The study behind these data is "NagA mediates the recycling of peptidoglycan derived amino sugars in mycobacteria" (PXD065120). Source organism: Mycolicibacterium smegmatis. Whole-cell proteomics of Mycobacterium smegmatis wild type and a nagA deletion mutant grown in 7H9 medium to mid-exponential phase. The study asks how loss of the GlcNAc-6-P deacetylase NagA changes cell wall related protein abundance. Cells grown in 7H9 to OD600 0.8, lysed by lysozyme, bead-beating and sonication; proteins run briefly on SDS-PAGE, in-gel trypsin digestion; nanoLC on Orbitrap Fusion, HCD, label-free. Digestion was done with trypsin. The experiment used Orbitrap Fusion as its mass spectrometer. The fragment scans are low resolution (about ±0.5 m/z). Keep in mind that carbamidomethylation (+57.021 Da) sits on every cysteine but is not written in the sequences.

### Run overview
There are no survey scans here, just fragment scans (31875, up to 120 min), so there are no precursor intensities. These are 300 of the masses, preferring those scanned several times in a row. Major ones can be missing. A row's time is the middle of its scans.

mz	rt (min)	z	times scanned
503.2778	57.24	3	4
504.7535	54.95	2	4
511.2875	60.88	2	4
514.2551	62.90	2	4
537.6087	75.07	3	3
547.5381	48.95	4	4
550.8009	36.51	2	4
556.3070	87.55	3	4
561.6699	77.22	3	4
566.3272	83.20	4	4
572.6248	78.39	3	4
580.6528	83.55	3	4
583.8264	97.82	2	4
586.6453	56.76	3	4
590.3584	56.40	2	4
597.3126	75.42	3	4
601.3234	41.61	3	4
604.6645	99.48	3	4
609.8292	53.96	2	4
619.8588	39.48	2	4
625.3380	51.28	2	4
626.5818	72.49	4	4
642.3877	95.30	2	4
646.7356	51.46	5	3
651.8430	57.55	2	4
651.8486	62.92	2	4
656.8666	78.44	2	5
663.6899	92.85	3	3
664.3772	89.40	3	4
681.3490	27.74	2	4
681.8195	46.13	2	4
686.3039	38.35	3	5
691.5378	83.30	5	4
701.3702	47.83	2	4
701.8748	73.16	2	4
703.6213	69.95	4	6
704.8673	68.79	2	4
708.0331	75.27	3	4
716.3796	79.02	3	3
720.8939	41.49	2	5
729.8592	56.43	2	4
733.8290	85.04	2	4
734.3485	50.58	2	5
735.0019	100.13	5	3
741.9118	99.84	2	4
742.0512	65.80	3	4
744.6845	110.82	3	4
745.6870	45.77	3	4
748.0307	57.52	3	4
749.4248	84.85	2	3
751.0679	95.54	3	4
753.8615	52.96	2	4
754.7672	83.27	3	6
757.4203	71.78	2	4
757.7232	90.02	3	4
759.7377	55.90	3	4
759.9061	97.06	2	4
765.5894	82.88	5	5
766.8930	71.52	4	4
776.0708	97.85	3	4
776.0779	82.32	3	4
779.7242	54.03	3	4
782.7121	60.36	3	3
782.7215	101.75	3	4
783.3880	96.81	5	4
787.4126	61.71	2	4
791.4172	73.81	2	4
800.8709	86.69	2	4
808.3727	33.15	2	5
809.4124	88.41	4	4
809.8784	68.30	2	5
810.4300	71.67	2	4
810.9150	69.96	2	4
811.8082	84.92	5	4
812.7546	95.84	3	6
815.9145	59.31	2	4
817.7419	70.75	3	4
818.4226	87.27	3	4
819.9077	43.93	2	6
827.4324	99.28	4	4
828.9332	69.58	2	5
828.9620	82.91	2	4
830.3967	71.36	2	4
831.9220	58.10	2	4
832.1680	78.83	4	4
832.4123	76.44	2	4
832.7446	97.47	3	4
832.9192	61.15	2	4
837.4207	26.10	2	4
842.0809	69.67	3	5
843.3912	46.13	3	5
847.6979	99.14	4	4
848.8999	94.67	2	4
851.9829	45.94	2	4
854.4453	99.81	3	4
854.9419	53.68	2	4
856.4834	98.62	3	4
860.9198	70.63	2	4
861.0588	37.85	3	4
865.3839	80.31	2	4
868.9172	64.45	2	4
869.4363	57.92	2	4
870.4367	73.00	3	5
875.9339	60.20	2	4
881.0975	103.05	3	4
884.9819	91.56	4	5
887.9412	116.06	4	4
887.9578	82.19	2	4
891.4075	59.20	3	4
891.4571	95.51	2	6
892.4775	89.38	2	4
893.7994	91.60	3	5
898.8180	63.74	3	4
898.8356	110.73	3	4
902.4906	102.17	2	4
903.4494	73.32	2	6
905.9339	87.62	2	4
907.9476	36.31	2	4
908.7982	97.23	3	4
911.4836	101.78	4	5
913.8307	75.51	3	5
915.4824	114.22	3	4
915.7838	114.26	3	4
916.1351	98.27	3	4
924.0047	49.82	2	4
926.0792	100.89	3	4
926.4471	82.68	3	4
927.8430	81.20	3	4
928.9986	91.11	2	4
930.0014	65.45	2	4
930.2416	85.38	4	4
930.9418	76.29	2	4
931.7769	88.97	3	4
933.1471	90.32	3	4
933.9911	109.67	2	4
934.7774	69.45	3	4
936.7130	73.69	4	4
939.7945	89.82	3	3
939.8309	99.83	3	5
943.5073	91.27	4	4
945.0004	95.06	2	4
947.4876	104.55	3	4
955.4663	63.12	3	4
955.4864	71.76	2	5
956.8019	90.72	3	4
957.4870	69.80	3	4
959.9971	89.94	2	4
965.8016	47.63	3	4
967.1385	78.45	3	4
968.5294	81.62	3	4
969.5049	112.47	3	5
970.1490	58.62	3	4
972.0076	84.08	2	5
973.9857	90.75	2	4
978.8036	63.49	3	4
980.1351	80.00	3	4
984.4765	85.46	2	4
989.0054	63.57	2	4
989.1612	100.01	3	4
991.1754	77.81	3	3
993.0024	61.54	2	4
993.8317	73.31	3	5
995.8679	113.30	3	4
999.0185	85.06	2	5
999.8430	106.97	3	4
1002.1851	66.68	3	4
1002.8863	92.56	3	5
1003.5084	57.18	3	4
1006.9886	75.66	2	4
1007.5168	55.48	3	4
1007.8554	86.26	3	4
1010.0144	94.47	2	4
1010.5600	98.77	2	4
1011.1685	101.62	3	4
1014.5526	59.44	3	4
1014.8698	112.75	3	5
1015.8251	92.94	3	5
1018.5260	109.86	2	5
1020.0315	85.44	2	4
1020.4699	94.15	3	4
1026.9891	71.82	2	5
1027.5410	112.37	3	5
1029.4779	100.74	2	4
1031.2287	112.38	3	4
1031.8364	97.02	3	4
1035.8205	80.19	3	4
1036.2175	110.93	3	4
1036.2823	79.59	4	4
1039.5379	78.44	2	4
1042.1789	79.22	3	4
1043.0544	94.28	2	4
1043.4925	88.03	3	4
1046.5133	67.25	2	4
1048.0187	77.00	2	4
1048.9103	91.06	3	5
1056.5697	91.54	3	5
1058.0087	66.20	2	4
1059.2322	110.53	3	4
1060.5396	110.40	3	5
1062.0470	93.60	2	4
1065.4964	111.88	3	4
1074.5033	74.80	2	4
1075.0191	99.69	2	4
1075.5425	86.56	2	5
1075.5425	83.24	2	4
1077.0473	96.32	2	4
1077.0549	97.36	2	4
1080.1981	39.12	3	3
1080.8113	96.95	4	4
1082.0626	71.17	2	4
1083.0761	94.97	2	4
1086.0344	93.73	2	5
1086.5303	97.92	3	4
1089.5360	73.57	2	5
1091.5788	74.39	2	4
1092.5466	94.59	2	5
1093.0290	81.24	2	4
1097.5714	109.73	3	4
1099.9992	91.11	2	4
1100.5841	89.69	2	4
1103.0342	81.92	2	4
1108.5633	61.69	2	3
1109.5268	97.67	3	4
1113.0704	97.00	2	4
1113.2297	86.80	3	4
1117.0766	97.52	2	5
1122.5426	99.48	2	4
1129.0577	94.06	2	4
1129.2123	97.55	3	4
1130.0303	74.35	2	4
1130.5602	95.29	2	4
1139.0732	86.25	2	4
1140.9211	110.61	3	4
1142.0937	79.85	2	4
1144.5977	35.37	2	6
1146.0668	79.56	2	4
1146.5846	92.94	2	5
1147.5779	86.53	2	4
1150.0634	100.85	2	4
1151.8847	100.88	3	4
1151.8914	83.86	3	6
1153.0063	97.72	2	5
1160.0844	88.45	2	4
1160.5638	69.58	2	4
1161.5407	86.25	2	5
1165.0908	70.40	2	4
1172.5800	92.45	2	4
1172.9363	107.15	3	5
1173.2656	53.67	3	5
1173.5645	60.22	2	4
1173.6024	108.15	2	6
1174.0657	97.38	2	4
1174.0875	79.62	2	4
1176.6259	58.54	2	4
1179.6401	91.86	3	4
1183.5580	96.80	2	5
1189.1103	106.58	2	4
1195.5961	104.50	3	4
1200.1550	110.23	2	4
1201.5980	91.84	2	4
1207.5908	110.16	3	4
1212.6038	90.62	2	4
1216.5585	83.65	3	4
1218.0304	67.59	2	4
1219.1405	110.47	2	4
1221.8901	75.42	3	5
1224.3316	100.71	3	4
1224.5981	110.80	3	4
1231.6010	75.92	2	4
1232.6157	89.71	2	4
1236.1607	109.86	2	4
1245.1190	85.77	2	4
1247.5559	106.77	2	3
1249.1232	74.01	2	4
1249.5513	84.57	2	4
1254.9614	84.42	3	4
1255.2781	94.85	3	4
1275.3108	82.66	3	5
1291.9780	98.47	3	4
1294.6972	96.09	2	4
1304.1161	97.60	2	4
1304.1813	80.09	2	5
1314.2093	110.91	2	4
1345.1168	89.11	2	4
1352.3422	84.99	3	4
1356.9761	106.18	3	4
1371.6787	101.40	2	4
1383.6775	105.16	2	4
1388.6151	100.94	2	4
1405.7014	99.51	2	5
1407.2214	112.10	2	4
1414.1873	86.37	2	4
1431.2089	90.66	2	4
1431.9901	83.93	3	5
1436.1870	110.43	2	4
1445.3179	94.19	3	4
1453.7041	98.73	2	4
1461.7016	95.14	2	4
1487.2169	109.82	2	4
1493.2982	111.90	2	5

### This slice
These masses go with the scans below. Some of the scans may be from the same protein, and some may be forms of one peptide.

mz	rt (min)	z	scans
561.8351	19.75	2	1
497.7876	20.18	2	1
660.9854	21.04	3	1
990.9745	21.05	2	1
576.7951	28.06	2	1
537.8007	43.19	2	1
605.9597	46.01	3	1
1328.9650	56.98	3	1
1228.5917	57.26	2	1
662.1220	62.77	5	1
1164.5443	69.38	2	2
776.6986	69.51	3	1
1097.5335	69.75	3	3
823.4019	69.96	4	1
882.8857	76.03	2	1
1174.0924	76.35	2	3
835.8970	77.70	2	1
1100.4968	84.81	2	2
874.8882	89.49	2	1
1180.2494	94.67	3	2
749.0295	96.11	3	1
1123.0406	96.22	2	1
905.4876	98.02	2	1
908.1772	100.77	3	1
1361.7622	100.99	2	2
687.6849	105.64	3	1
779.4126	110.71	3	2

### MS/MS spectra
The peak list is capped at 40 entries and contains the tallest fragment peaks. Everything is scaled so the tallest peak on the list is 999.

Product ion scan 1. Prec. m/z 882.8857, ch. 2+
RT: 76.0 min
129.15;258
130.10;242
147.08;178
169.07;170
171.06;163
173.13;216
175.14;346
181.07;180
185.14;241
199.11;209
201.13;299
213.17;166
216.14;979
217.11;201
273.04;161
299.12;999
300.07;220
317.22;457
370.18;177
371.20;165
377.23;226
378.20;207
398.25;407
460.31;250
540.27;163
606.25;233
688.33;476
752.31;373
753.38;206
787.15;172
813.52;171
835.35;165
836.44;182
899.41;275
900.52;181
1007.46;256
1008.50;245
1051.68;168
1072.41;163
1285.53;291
Ions assigned: {"129.15": "y1-H2O", "147.08": "y1", "199.11": "b2-NH3", "216.14": "b2", "299.12": "b3-H2O", "317.22": "b3", "377.23": "y3", "398.25": "b4-H2O", "752.31": "y6", "753.38": "y6+i", "899.41": "y7", "900.52": "y7+i"}
Interpretation: SQTVFMGDFPMM(ox)TEK
P(correct): 0.55
Could also be: SQTVFMGDFPM(ox)MTEK (prob. 0.30)
Too few site-determining ions to place the modification firmly.

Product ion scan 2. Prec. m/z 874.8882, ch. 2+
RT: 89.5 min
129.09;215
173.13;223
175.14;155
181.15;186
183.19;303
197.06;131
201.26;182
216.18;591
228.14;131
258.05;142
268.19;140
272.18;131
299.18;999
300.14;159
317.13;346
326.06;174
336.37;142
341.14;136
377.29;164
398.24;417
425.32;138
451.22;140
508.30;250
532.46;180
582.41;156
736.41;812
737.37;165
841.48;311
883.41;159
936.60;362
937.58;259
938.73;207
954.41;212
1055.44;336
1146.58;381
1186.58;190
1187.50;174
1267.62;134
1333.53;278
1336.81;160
Ions assigned: {"129.09": "y1-H2O", "216.18": "b2", "299.18": "b3-H2O", "317.13": "b3", "377.29": "y3", "398.24": "b4-H2O", "508.30": "y4", "736.41": "y6", "737.37": "y6+i", "883.41": "y7", "1055.44": "y9", "1186.58": "y10", "1187.50": "y10+i", "1333.53": "y11"}
Interpretation: SQTVFMGDFPMMTEK
P(correct): 0.99

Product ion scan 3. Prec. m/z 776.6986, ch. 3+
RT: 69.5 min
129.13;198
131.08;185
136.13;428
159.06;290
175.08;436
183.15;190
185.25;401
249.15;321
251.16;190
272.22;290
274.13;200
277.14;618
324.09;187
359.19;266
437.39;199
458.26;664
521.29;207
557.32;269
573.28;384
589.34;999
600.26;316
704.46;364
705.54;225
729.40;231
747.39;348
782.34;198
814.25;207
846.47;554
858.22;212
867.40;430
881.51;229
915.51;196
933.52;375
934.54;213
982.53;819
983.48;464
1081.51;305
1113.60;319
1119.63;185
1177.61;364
Ions assigned: {"136.13": "immonium Y", "175.08": "y1", "272.22": "y2", "359.19": "y3", "458.26": "y4", "573.28": "y5", "600.26": "b6", "704.46": "y6", "729.40": "b7-H2O", "747.39": "b7", "782.34": "y14-H2O(2+)", "846.47": "b8", "867.40": "y7", "915.51": "b9-H2O", "933.52": "b9", "934.54": "b9+i", "982.53": "y8", "983.48": "y8+i", "1081.51": "y9", "1119.63": "b11"}
Interpretation: KGGEVEFVSADQVDYMDVSPR
P(correct): 0.99

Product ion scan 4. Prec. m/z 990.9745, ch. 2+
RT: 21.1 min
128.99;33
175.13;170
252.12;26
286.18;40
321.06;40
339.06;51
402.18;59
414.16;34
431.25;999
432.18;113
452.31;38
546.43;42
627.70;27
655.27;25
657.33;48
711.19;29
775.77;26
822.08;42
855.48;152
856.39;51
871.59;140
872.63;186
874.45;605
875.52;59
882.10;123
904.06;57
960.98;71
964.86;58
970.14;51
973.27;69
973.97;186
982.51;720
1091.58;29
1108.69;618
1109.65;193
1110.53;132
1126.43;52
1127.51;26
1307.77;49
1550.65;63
Ions assigned: {"175.13": "y1", "286.18": "y2-NH3", "321.06": "b3-H2O", "339.06": "b3", "414.16": "y4-NH3", "431.25": "y4", "432.18": "y4+i", "546.43": "y5", "657.33": "b6", "711.19": "b7-NH3", "775.77": "b14(2+)", "822.08": "y15(2+)", "855.48": "y8", "856.39": "y8+i", "904.06": "b17(2+)", "970.14": "b9", "1126.43": "b10", "1127.51": "b10+i", "1307.77": "y12-NH3", "1550.65": "b14"}
Interpretation: SNHGTCANQRPIVDAGQR
P(correct): 0.90

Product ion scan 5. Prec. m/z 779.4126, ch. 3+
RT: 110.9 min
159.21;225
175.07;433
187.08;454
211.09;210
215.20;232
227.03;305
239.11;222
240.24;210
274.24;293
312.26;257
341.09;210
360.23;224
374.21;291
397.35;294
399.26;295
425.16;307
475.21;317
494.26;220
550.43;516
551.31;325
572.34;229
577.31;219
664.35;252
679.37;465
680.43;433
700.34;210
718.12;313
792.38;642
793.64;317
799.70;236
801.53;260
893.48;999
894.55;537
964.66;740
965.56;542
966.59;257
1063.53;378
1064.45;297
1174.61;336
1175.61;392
Ions assigned: {"175.07": "y1", "211.09": "b2", "274.24": "y2", "312.26": "b3", "399.26": "b4", "550.43": "y4", "679.37": "y5", "700.34": "b7", "792.38": "y6", "801.53": "b8", "893.48": "y7", "894.55": "y7+i", "964.66": "y8", "965.56": "y8+i", "1063.53": "y9 or y19(2+)", "1174.61": "b11"}
Interpretation: PITSSTLTEEDVVATIEYLVR
P(correct): 0.99

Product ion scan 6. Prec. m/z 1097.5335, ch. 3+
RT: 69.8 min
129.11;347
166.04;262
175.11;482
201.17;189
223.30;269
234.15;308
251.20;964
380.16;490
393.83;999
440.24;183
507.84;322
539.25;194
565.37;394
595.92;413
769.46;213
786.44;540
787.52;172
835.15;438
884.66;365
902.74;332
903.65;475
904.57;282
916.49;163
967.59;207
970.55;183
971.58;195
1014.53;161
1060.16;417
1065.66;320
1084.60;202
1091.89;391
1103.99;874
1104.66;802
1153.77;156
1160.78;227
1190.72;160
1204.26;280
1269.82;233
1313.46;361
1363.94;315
Ions assigned: {"166.04": "y2(2+)", "175.11": "y1", "223.30": "y3(2+) or a2", "251.20": "b2", "380.16": "b3", "393.83": "y6(2+)", "507.84": "y8(2+)", "565.37": "b5", "769.46": "y6-NH3 or y21(3+)", "786.44": "y6", "787.52": "y6+i", "835.15": "y14(2+)", "884.66": "y15(2+)", "967.59": "b9-H2O", "971.58": "y27(3+)", "1014.53": "y8", "1060.16": "y29(3+)", "1084.60": "b10", "1091.89": "precursor-H2O(3+)", "1103.99": "y20(2+)", "1153.77": "y21(2+)", "1204.26": "y22(2+)", "1269.82": "y23(2+)", "1313.46": "y24(2+)", "1363.94": "y25(2+)"}
Interpretation: LHEGQTSMTVPGGVEVPVEVDDIDHFGNRR
P(correct): 0.90

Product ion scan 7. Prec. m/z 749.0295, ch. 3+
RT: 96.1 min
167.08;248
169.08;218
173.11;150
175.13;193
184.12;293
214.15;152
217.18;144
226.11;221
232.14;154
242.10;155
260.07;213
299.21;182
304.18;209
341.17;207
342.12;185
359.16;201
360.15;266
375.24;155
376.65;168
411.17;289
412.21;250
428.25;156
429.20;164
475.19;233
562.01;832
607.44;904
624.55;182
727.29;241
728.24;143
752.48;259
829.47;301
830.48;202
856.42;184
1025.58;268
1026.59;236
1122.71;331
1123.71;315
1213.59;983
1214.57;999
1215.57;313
Ions assigned: {"175.13": "y1", "232.14": "a2", "242.10": "b2-H2O", "260.07": "b2", "341.17": "b3-H2O", "359.16": "b3", "360.15": "y3", "428.25": "b4-H2O", "429.20": "b4-NH3", "475.19": "y4", "607.44": "y10(2+)", "727.29": "y6", "728.24": "y6+i", "856.42": "y7", "1213.59": "y10"}
Interpretation: QMVSVATAMIPFLEHDDANR
P(correct): 0.90

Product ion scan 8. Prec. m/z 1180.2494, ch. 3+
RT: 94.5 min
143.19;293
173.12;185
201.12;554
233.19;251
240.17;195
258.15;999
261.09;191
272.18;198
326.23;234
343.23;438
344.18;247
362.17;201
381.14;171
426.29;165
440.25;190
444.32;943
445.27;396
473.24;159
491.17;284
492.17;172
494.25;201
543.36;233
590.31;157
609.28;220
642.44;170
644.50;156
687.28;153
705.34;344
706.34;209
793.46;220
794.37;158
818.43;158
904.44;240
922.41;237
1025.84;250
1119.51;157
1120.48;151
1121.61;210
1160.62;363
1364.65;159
Ions assigned: {"173.12": "a2", "201.12": "b2", "240.17": "b3-H2O", "258.15": "b3", "272.18": "y5(2+)", "343.23": "a4", "426.29": "y4-H2O", "440.25": "a5", "444.32": "y4", "543.36": "y5", "642.44": "y6", "1025.84": "y21(2+)", "1121.61": "y11", "1364.65": "y14"}
Interpretation: AEGIPYTEVDIEGDPAAAEFVGSVNGGNHVVPTVK
P(correct): 0.60

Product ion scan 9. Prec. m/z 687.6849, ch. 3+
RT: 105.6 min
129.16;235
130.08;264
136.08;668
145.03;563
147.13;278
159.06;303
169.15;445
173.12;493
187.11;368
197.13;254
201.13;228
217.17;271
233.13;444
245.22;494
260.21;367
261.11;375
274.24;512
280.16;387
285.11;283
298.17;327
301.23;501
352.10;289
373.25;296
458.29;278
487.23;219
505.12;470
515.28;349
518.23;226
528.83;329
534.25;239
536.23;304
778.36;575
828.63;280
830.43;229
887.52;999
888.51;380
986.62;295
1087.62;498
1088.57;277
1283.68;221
Ions assigned: {"129.16": "y1-H2O", "130.08": "y1-NH3", "136.08": "immonium Y", "145.03": "b2", "147.13": "y1", "187.11": "y3(2+)", "260.21": "y2", "274.24": "b3", "373.25": "y3", "518.23": "b5", "536.23": "y4", "778.36": "b7", "830.43": "y6", "887.52": "y7", "888.51": "y7+i", "986.62": "y8", "1087.62": "y9", "1088.57": "y9+i", "1283.68": "y11"}
Interpretation: SGEPFPYPVTVGYMYILK
P(correct): 0.99

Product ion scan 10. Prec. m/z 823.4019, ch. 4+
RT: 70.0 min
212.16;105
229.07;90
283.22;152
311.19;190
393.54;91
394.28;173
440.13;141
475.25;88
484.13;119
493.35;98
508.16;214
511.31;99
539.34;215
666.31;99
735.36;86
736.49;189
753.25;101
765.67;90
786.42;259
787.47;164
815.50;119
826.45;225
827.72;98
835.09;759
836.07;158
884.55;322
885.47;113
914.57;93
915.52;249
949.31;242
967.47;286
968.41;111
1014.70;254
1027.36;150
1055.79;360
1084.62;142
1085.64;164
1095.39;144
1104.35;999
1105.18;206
Same neutral mass as scan 6, in a different charge state and at about the same time. The peaks in common include scan 6's b10, y6, y8, y8(2+), y14(2+) and y20(2+).
Ions assigned: {"283.22": "b5(2+)", "493.35": "b9(2+)", "508.16": "y8(2+)", "666.31": "b6 or y17(3+)", "735.36": "b7-H2O", "736.49": "b7-NH3 or y20(3+)", "786.42": "y6", "787.47": "y6+i", "835.09": "y14(2+)", "884.55": "b8 or y15(2+)", "949.31": "y16(2+)", "967.47": "b9-H2O", "968.41": "b9-H2O+i", "1014.70": "y8", "1027.36": "y18(2+)", "1055.79": "y19(2+)", "1084.62": "b10", "1095.39": "y20-H2O(2+)", "1104.35": "y20(2+)"}
Interpretation: LHEGQTSMTVPGGVEVPVEVDDIDHFGNRR
P(correct): 0.90

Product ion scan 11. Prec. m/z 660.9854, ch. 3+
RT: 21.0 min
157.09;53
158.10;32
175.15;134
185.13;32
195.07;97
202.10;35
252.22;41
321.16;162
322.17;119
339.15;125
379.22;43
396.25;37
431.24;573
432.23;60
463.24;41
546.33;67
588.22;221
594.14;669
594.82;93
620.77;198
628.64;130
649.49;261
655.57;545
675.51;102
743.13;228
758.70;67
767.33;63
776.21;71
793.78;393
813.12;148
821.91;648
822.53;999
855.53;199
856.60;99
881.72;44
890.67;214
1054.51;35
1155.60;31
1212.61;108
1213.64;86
The same neutral mass as scan 4, at another charge and at about the same time. Shared peaks include scan 4's b3, b14(2+), y1, y4, y5, y8 and y15(2+).
Ions assigned: {"157.09": "y1-H2O", "175.15": "y1", "185.13": "b2-NH3", "202.10": "b2", "321.16": "b3-H2O", "339.15": "b3", "379.22": "b4-NH3", "396.25": "b4", "431.24": "y4", "432.23": "y4+i", "546.33": "y5", "588.22": "y16-H2O(3+)", "594.14": "y16(3+)", "743.13": "y13(2+)", "776.21": "b14(2+)", "793.78": "y14(2+)", "813.12": "y15-H2O(2+)", "821.91": "y15(2+)", "855.53": "y8", "856.60": "y8+i", "890.67": "y16(2+)"}
Interpretation: SNHGTCANQRPIVDAGQR
P(correct): 0.99

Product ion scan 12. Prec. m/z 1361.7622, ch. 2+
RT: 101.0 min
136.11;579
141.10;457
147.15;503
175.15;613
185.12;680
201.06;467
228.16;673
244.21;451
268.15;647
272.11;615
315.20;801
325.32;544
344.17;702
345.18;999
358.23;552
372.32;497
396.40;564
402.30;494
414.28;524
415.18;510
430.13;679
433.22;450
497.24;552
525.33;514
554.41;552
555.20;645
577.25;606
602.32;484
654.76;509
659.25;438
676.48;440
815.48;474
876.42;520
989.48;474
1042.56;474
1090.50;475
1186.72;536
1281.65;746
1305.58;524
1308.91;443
Ions assigned: {"147.15": "y1", "402.30": "y4", "577.25": "b5", "659.25": "b6-NH3", "676.48": "b6", "876.42": "b8", "989.48": "b9", "1090.50": "b10"}
Interpretation: MTTQDVEAITPQTLINIRPVVAAIK
P(correct): 0.90

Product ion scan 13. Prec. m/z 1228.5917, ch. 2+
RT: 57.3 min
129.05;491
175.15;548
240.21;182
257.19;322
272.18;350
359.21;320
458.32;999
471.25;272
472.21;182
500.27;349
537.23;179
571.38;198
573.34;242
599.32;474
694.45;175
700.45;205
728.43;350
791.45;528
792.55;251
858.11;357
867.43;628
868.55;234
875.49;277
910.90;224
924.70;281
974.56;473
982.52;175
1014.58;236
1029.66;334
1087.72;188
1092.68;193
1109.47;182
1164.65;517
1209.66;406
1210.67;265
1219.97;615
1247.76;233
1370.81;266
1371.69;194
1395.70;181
Compared with scan 3, the neutral mass is about 128.09 Da heavier. Shared peaks include that scan's y1, y2, y3, y4, y5, y7 and y8. Moved by the same mass: scan 3's b6 to 728.43 (b7 here), b7 to 875.49 (b8 here), b8 to 974.56 (b9 here), b11 to 1247.76 (b12 here), y9 to 1209.66 (y10 here).
Ions assigned: {"175.15": "y1", "240.21": "b2-NH3", "257.19": "b2", "272.18": "y2", "359.21": "y3", "458.32": "y4", "500.27": "b5", "571.38": "a6", "573.34": "y5", "599.32": "b6", "700.45": "a7", "728.43": "b7", "791.45": "y14(2+)", "867.43": "y7", "868.55": "y7+i", "875.49": "b8", "974.56": "b9", "982.52": "y8", "1164.65": "y21(2+)", "1209.66": "y10", "1210.67": "y10+i", "1219.97": "precursor-H2O(2+)", "1247.76": "b12", "1395.70": "y12"}
Interpretation: KKGGEVEFVSADQVDYMDVSPR
P(correct): 0.99

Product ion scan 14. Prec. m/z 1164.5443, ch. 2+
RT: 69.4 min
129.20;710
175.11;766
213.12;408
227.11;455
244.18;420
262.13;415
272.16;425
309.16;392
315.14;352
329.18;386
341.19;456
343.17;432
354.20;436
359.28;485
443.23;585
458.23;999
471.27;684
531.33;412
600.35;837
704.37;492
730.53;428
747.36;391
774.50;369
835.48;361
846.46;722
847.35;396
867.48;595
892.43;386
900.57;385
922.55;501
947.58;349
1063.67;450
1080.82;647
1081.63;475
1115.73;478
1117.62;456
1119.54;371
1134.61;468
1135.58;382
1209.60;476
The same neutral mass as scan 3, in a different charge state and at about the same time. Recurring here: that scan's b8, b11, y1, y2, y3, y4, y6 and y7.
Ions assigned: {"175.11": "y1", "272.16": "y2", "354.20": "b4-H2O", "359.28": "y3", "458.23": "y4", "471.27": "b5", "600.35": "b6", "704.37": "y6", "747.36": "b7", "846.46": "b8", "847.35": "b8+i", "867.48": "y7", "1119.54": "b11", "1209.60": "y10"}
Interpretation: KGGEVEFVSADQVDYMDVSPR
P(correct): 0.99

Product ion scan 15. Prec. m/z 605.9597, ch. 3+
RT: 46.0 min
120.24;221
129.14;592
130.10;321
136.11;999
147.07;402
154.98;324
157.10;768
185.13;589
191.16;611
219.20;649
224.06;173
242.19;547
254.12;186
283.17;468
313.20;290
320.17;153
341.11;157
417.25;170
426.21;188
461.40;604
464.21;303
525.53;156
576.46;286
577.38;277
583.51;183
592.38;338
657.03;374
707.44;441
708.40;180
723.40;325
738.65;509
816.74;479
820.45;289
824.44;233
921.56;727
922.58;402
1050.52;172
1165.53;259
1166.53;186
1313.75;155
Ions assigned: {"120.24": "immonium F", "129.14": "y1-H2O", "136.11": "immonium Y", "147.07": "y1", "157.10": "a2", "185.13": "b2", "224.06": "b3-H2O", "242.19": "b3", "313.20": "a4", "341.11": "b4", "461.40": "y8(2+)", "464.21": "y4", "583.51": "y10(2+)", "592.38": "y5", "657.03": "y11(2+)", "707.44": "y6", "708.40": "y6+i", "738.65": "y12(2+)", "816.74": "y14(2+)", "820.45": "y7", "921.56": "y8", "922.58": "y8+i", "1050.52": "y9", "1165.53": "y10", "1166.53": "y10+i"}
Interpretation: SPGVYFDETIDKSTEK
P(correct): 0.99

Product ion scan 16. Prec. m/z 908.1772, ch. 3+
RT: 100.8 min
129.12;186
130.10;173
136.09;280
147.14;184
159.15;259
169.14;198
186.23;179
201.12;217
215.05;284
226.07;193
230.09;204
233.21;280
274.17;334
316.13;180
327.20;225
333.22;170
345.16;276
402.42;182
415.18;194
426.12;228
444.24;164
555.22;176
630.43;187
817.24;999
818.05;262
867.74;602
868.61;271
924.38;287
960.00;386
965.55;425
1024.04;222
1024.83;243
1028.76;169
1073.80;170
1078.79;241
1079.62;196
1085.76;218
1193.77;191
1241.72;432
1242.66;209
Ions assigned: {"129.12": "y1-H2O", "147.14": "y1", "215.05": "b2-H2O", "233.21": "b2", "316.13": "b3-H2O", "402.42": "y4", "444.24": "b4-H2O", "817.24": "y15(2+)", "867.74": "y16(2+)", "924.38": "y17(2+)", "960.00": "y18(2+)", "1024.04": "y19(2+)", "1073.80": "y20(2+)", "1193.77": "y11"}
Interpretation: MTTQDVEAITPQTLINIRPVVAAIK
P(correct): 0.90

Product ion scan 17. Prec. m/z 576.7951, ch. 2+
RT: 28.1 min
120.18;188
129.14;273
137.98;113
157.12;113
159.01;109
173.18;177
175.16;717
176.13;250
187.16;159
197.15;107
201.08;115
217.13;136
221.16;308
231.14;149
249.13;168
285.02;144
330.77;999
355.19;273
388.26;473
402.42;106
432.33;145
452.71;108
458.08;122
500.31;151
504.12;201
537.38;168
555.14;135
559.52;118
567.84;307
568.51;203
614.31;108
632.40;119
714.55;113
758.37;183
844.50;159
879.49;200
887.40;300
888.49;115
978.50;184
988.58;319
Ions assigned: {"157.12": "y1-H2O", "175.16": "y1", "221.16": "a2", "231.14": "b2-H2O", "249.13": "b2", "330.77": "y5(2+)", "388.26": "y6(2+) or y3-NH3", "452.71": "y7(2+)", "567.84": "precursor-H2O(2+)", "879.49": "b7", "978.50": "b8"}
Interpretation: FTEDRVMVR
P(correct): 0.99

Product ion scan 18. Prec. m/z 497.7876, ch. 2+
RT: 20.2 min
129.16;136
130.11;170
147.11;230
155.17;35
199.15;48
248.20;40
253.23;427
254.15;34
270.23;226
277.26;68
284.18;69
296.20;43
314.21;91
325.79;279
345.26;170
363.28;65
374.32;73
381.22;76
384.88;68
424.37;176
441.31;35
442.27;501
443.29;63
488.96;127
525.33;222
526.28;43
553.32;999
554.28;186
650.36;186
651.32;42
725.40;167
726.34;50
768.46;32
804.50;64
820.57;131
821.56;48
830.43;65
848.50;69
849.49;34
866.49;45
Ions assigned: {"129.16": "y1-H2O", "130.11": "y1-NH3", "147.11": "y1", "248.20": "y2", "253.23": "b2-NH3", "270.23": "b2", "325.79": "b6(2+)", "345.26": "y3", "363.28": "y7(2+)", "424.37": "b4", "441.31": "y8(2+)", "442.27": "y4", "443.29": "y4+i", "488.96": "precursor-H2O(2+)", "525.33": "a5", "553.32": "b5", "650.36": "b6", "651.32": "b6+i", "725.40": "y7", "726.34": "y7+i", "830.43": "b8-H2O", "848.50": "b8", "849.49": "b8+i"}
Interpretation: LRPGEPPTK
P(correct): 0.99

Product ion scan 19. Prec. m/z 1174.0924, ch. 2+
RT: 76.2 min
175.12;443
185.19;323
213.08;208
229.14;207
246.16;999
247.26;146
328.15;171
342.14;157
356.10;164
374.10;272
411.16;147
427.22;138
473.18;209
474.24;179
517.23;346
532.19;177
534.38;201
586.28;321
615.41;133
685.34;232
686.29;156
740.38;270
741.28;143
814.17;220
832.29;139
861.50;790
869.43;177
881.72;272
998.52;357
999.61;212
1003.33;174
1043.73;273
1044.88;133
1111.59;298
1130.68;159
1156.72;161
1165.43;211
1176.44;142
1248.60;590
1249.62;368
Ions assigned: {"175.12": "y1", "185.19": "a2", "213.08": "b2", "229.14": "y2-NH3", "246.16": "y2", "342.14": "b3", "474.24": "y4", "586.28": "b5", "685.34": "b6", "740.38": "y6", "741.28": "y6+i", "869.43": "y7", "881.72": "y15(2+)", "998.52": "y8", "999.61": "y8+i", "1111.59": "y9", "1165.43": "precursor-H2O(2+)", "1248.60": "y10", "1249.62": "y10+i"}
Interpretation: LVEEDVLTSIHIEEHEIDAR
P(correct): 0.99

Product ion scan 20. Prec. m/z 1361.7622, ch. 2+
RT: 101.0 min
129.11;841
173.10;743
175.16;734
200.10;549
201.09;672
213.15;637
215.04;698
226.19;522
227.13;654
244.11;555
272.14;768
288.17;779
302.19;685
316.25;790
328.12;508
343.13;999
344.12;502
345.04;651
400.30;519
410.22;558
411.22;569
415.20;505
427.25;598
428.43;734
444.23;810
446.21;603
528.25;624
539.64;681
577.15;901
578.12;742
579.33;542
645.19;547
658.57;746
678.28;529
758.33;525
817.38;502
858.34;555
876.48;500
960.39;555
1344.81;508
Ions assigned: {"129.11": "y1-H2O", "215.04": "b2-H2O", "444.23": "b4-H2O", "577.15": "b5", "858.34": "b8-H2O", "876.48": "b8"}
Interpretation: MTTQDVEAITPQTLINIRPVVAAIK
P(correct): 0.60

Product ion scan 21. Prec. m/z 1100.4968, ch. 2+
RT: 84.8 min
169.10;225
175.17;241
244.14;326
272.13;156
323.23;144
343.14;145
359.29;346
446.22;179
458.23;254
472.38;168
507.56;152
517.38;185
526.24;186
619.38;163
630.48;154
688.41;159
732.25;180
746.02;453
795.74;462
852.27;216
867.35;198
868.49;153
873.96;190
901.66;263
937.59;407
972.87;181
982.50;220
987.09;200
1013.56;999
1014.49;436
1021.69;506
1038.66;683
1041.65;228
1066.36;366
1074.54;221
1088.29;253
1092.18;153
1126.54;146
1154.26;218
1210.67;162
Against scan 3, this peptide measures about 128.09 Da lighter. The peaks in common include scan 3's y1, y2, y3, y4, y7 and y8. Moved by the same mass: that scan's b6 to 472.38 (b5 here), b7 to 619.38 (b6 here).
Ions assigned: {"175.17": "y1", "244.14": "b3", "272.13": "y2", "343.14": "b4", "359.29": "y3", "458.23": "y4", "472.38": "b5", "619.38": "b6", "867.35": "y7", "982.50": "y8"}
Interpretation: GGEVEFVSADQVDYMDVSPR
P(correct): 0.99

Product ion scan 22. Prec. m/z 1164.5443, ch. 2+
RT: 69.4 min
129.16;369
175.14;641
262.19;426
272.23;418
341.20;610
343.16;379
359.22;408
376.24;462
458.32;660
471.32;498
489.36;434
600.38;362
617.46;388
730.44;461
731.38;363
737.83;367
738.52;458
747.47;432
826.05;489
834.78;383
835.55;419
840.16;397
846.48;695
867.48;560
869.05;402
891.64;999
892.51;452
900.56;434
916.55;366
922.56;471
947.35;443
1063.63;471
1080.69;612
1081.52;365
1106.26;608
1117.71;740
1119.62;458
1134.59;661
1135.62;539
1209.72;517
The same precursor as scan 14 and at about the same time. Shared peaks include scan 14's b8, b11, y1, y2, y3, y4, y7 and y10.
Ions assigned: {"175.14": "y1", "272.23": "y2", "359.22": "y3", "458.32": "y4", "471.32": "b5", "600.38": "b6", "730.44": "b7-NH3", "747.47": "b7", "846.48": "b8", "867.48": "y7", "916.55": "b9-NH3", "1119.62": "b11", "1209.72": "y10"}
Interpretation: KGGEVEFVSADQVDYMDVSPR
P(correct): 0.99

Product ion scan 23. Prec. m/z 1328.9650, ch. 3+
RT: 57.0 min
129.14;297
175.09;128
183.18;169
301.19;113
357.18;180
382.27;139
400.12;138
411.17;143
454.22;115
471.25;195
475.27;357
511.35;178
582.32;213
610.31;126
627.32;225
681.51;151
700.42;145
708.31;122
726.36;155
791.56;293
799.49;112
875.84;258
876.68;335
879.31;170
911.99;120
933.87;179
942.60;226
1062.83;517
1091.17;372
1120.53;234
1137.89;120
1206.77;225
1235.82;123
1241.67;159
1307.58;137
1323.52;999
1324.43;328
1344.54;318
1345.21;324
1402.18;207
Ions assigned: {"175.09": "y1", "357.18": "b3", "454.22": "b4-NH3", "471.25": "b4", "475.27": "y4", "511.35": "b5-NH3", "610.31": "b6-NH3", "627.32": "b6", "708.31": "b7-H2O", "726.36": "b7", "799.49": "a8", "875.84": "y16(2+)", "876.68": "b23(3+)", "942.60": "b9", "1062.83": "y19(2+)", "1241.67": "y12-H2O", "1344.54": "y24(2+)"}
Interpretation: KVENGVVTDQIDYLTADEEDRHVVAQANSPTDENGR
P(correct): 0.90

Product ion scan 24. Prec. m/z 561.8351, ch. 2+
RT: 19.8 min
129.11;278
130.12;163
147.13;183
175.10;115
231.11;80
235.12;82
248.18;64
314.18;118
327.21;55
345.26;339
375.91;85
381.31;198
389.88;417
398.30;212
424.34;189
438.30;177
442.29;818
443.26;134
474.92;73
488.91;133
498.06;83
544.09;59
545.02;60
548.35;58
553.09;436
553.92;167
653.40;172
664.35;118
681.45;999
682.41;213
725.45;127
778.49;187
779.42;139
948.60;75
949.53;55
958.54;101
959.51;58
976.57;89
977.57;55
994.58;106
Compared with scan 18, this peptide measures about 128.10 Da heavier. Shared peaks include that scan's y1, y2, y3, y4 and y7. Moved by the same mass, divided by the ion's charge: scan 18's b2 to 398.30 (b3 here), b5 to 681.45 (b6 here), b6 to 778.49 (b7 here), b6(2+) to 389.88 (b7(2+) here), b8 to 976.57 (b9 here).
Ions assigned: {"129.11": "y1-H2O", "147.13": "y1", "231.11": "y2-NH3", "248.18": "y2", "327.21": "y3-H2O", "345.26": "y3", "381.31": "b3-NH3", "389.88": "b7(2+)", "398.30": "b3", "424.34": "y4-H2O", "438.30": "b8(2+)", "442.29": "y4", "443.26": "y4+i", "488.91": "b9(2+) or y9-H2O(2+)", "498.06": "y9(2+)", "553.09": "precursor-H2O(2+)", "653.40": "a6", "664.35": "b6-NH3", "681.45": "b6", "682.41": "b6+i", "725.45": "y7", "778.49": "b7", "948.60": "a9", "958.54": "b9-H2O", "976.57": "b9", "994.58": "y9"}
Interpretation: KLRPGEPPTK
P(correct): 0.99

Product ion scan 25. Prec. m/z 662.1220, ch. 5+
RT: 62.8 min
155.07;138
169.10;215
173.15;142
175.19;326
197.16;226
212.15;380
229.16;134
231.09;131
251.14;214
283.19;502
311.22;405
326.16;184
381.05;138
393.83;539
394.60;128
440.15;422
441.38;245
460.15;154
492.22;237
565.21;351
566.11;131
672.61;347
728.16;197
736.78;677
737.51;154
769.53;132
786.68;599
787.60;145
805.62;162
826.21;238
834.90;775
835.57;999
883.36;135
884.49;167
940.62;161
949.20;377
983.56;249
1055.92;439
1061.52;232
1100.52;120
Against scan 6, the neutral mass is about 15.99 Da heavier. The peaks in common include scan 6's b2, b5, y1, y6(2+) and y14(2+). Moved by the same mass: that scan's b10 to 1100.52.
Ions assigned: {"175.19": "y1", "251.14": "b2", "283.19": "b5(2+)", "393.83": "y6(2+)", "565.21": "b5", "566.11": "b5+i", "672.61": "y11(2+)", "736.78": "y20(3+) or y12(2+)", "769.53": "y21(3+) or y6-NH3", "786.68": "y6 or y13(2+)", "834.90": "y14(2+)", "883.36": "b8-NH3 or y7-H2O", "884.49": "y15(2+) or y7-NH3", "949.20": "y16(2+)", "983.56": "b9-H2O", "1055.92": "y19(2+)", "1100.52": "b10"}
Interpretation: LHEGQTSM(ox)TVPGGVEVPVEVDDIDHFGNRR
P(correct): 0.90

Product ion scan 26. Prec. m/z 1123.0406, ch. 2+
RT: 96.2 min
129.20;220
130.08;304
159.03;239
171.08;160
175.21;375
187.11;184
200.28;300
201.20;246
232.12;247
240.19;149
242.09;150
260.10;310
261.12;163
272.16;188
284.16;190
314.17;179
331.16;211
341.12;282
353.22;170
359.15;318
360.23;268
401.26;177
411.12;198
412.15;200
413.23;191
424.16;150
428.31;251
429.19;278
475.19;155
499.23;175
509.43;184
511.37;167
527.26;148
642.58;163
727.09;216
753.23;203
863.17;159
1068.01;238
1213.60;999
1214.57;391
The same neutral mass as scan 7, at another charge and at about the same time. Recurring here: scan 7's b2, b3, y1, y3, y4 and y10.
Ions assigned: {"175.21": "y1", "232.12": "a2", "242.09": "b2-H2O", "260.10": "b2", "272.16": "y2-NH3", "331.16": "a3", "341.12": "b3-H2O", "359.15": "b3", "360.23": "y3", "428.31": "b4-H2O", "429.19": "b4-NH3", "475.19": "y4", "527.26": "b5-H2O", "1213.60": "y10", "1214.57": "y10+i"}
Interpretation: QMVSVATAMIPFLEHDDANR
P(correct): 0.90

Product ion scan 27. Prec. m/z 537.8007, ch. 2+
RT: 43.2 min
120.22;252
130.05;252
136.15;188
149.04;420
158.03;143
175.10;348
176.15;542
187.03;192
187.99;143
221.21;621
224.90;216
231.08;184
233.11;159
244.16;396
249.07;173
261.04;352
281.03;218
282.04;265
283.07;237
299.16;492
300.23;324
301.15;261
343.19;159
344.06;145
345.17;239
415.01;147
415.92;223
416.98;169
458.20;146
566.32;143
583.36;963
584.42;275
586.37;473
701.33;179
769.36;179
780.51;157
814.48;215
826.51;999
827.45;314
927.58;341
Ions assigned: {"158.03": "y1-NH3", "175.10": "y1", "221.21": "a2", "231.08": "b2-H2O", "249.07": "b2", "345.17": "b4-H2O", "566.32": "y5-NH3", "583.36": "y5", "584.42": "y5+i", "769.36": "y7", "826.51": "y8", "827.45": "y8+i", "927.58": "y9"}
Interpretation: FTGGEPLVVR
P(correct): 0.99

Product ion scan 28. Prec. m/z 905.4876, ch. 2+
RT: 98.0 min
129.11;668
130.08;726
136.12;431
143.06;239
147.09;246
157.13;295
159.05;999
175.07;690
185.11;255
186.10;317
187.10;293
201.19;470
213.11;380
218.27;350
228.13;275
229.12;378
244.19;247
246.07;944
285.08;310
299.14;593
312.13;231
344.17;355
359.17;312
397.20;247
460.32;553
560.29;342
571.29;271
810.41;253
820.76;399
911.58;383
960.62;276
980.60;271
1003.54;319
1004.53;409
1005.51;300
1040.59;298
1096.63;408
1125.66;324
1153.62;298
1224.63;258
Ions assigned: {"129.11": "y1-H2O", "130.08": "y1-NH3", "147.09": "y1", "159.05": "immonium W", "218.27": "y2", "228.13": "b2-H2O", "229.12": "b2-NH3", "246.07": "b2", "299.14": "y3-H2O", "359.17": "b3", "560.29": "y5", "810.41": "y7", "911.58": "y8", "1040.59": "y9", "1153.62": "y10"}
Interpretation: MNIGQILETHLGWVAK
P(correct): 0.99

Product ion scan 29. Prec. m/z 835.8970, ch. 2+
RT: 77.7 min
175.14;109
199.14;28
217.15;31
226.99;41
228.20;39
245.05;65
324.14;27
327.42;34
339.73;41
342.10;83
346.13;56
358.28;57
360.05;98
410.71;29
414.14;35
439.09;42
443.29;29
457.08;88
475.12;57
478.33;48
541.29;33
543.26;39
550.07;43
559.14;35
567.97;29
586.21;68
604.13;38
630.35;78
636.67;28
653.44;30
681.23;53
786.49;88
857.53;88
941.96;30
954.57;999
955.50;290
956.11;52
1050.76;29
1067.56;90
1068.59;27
Ions assigned: {"175.14": "y1", "217.15": "a2", "226.99": "b2-H2O", "245.05": "b2", "342.10": "b3-H2O", "360.05": "b3", "457.08": "b4-H2O", "475.12": "b4", "586.21": "b5-H2O", "604.13": "b5", "630.35": "y5", "786.49": "y7", "857.53": "y8", "954.57": "y9", "955.50": "y9+i", "1067.56": "y10", "1068.59": "y10+i"}
Interpretation: EDDDELPAGVNELVR
P(correct): 0.99

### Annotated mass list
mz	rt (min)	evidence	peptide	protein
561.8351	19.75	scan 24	KLRPGEPPTK	rpoB
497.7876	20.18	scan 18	LRPGEPPTK	rpoB
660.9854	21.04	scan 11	SNHGTCANQRPIVDAGQR	rpoB
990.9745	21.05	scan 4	SNHGTCANQRPIVDAGQR	rpoB
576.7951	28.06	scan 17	FTEDRVMVR	rpoB
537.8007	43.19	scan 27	FTGGEPLVVR	moaA
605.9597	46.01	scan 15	SPGVYFDETIDKSTEK	rpoB
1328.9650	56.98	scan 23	KVENGVVTDQIDYLTADEEDRHVVAQANSPTDENGR	rpoB
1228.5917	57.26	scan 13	KKGGEVEFVSADQVDYMDVSPR	rpoB
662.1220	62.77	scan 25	LHEGQTSM(ox)TVPGGVEVPVEVDDIDHFGNRR	rpoB
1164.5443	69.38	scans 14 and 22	KGGEVEFVSADQVDYMDVSPR	rpoB
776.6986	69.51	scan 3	KGGEVEFVSADQVDYMDVSPR	rpoB
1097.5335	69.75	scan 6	LHEGQTSMTVPGGVEVPVEVDDIDHFGNRR	rpoB
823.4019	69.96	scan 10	LHEGQTSMTVPGGVEVPVEVDDIDHFGNRR	rpoB
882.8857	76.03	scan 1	SQTVFMGDFPMM(ox)TEK (site uncertain)	rpoB
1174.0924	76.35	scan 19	LVEEDVLTSIHIEEHEIDAR	rpoB
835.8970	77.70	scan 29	EDDDELPAGVNELVR	rpoB
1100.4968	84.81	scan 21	GGEVEFVSADQVDYMDVSPR	rpoB
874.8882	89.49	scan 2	SQTVFMGDFPMMTEK	rpoB
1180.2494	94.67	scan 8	AEGIPYTEVDIEGDPAAAEFVGSVNGGNHVVPTVK (uncertain)	Glutaredoxin domain-containing protein (A0QTS5), if the peptide is right
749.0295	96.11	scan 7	QMVSVATAMIPFLEHDDANR	rpoB
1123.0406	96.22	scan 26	QMVSVATAMIPFLEHDDANR	rpoB
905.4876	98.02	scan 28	MNIGQILETHLGWVAK	rpoB
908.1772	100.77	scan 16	MTTQDVEAITPQTLINIRPVVAAIK	rpoB
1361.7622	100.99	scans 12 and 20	MTTQDVEAITPQTLINIRPVVAAIK	rpoB
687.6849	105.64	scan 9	SGEPFPYPVTVGYMYILK	rpoB
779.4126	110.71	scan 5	PITSSTLTEEDVVATIEYLVR	rpoB

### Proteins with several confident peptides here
- Scans 1, 2, 3, 4, 5, 6, 7, 9, 10, 11, 12, 13, 14, 15, 16, 17, 18, 19, 21, 22, 23, 24, 25, 26, 28 and 29: 18 peptides of DNA-directed RNA polymerase subunit beta (rpoB, P60281). These scans cover residues 140-154, 173-188, 271-280, 318-368, 395-419, 509-595, 669-686, 732-751, 847-861, 917-932 and 1006-1023 of its 1169 residues. Scan 20 may belong here too.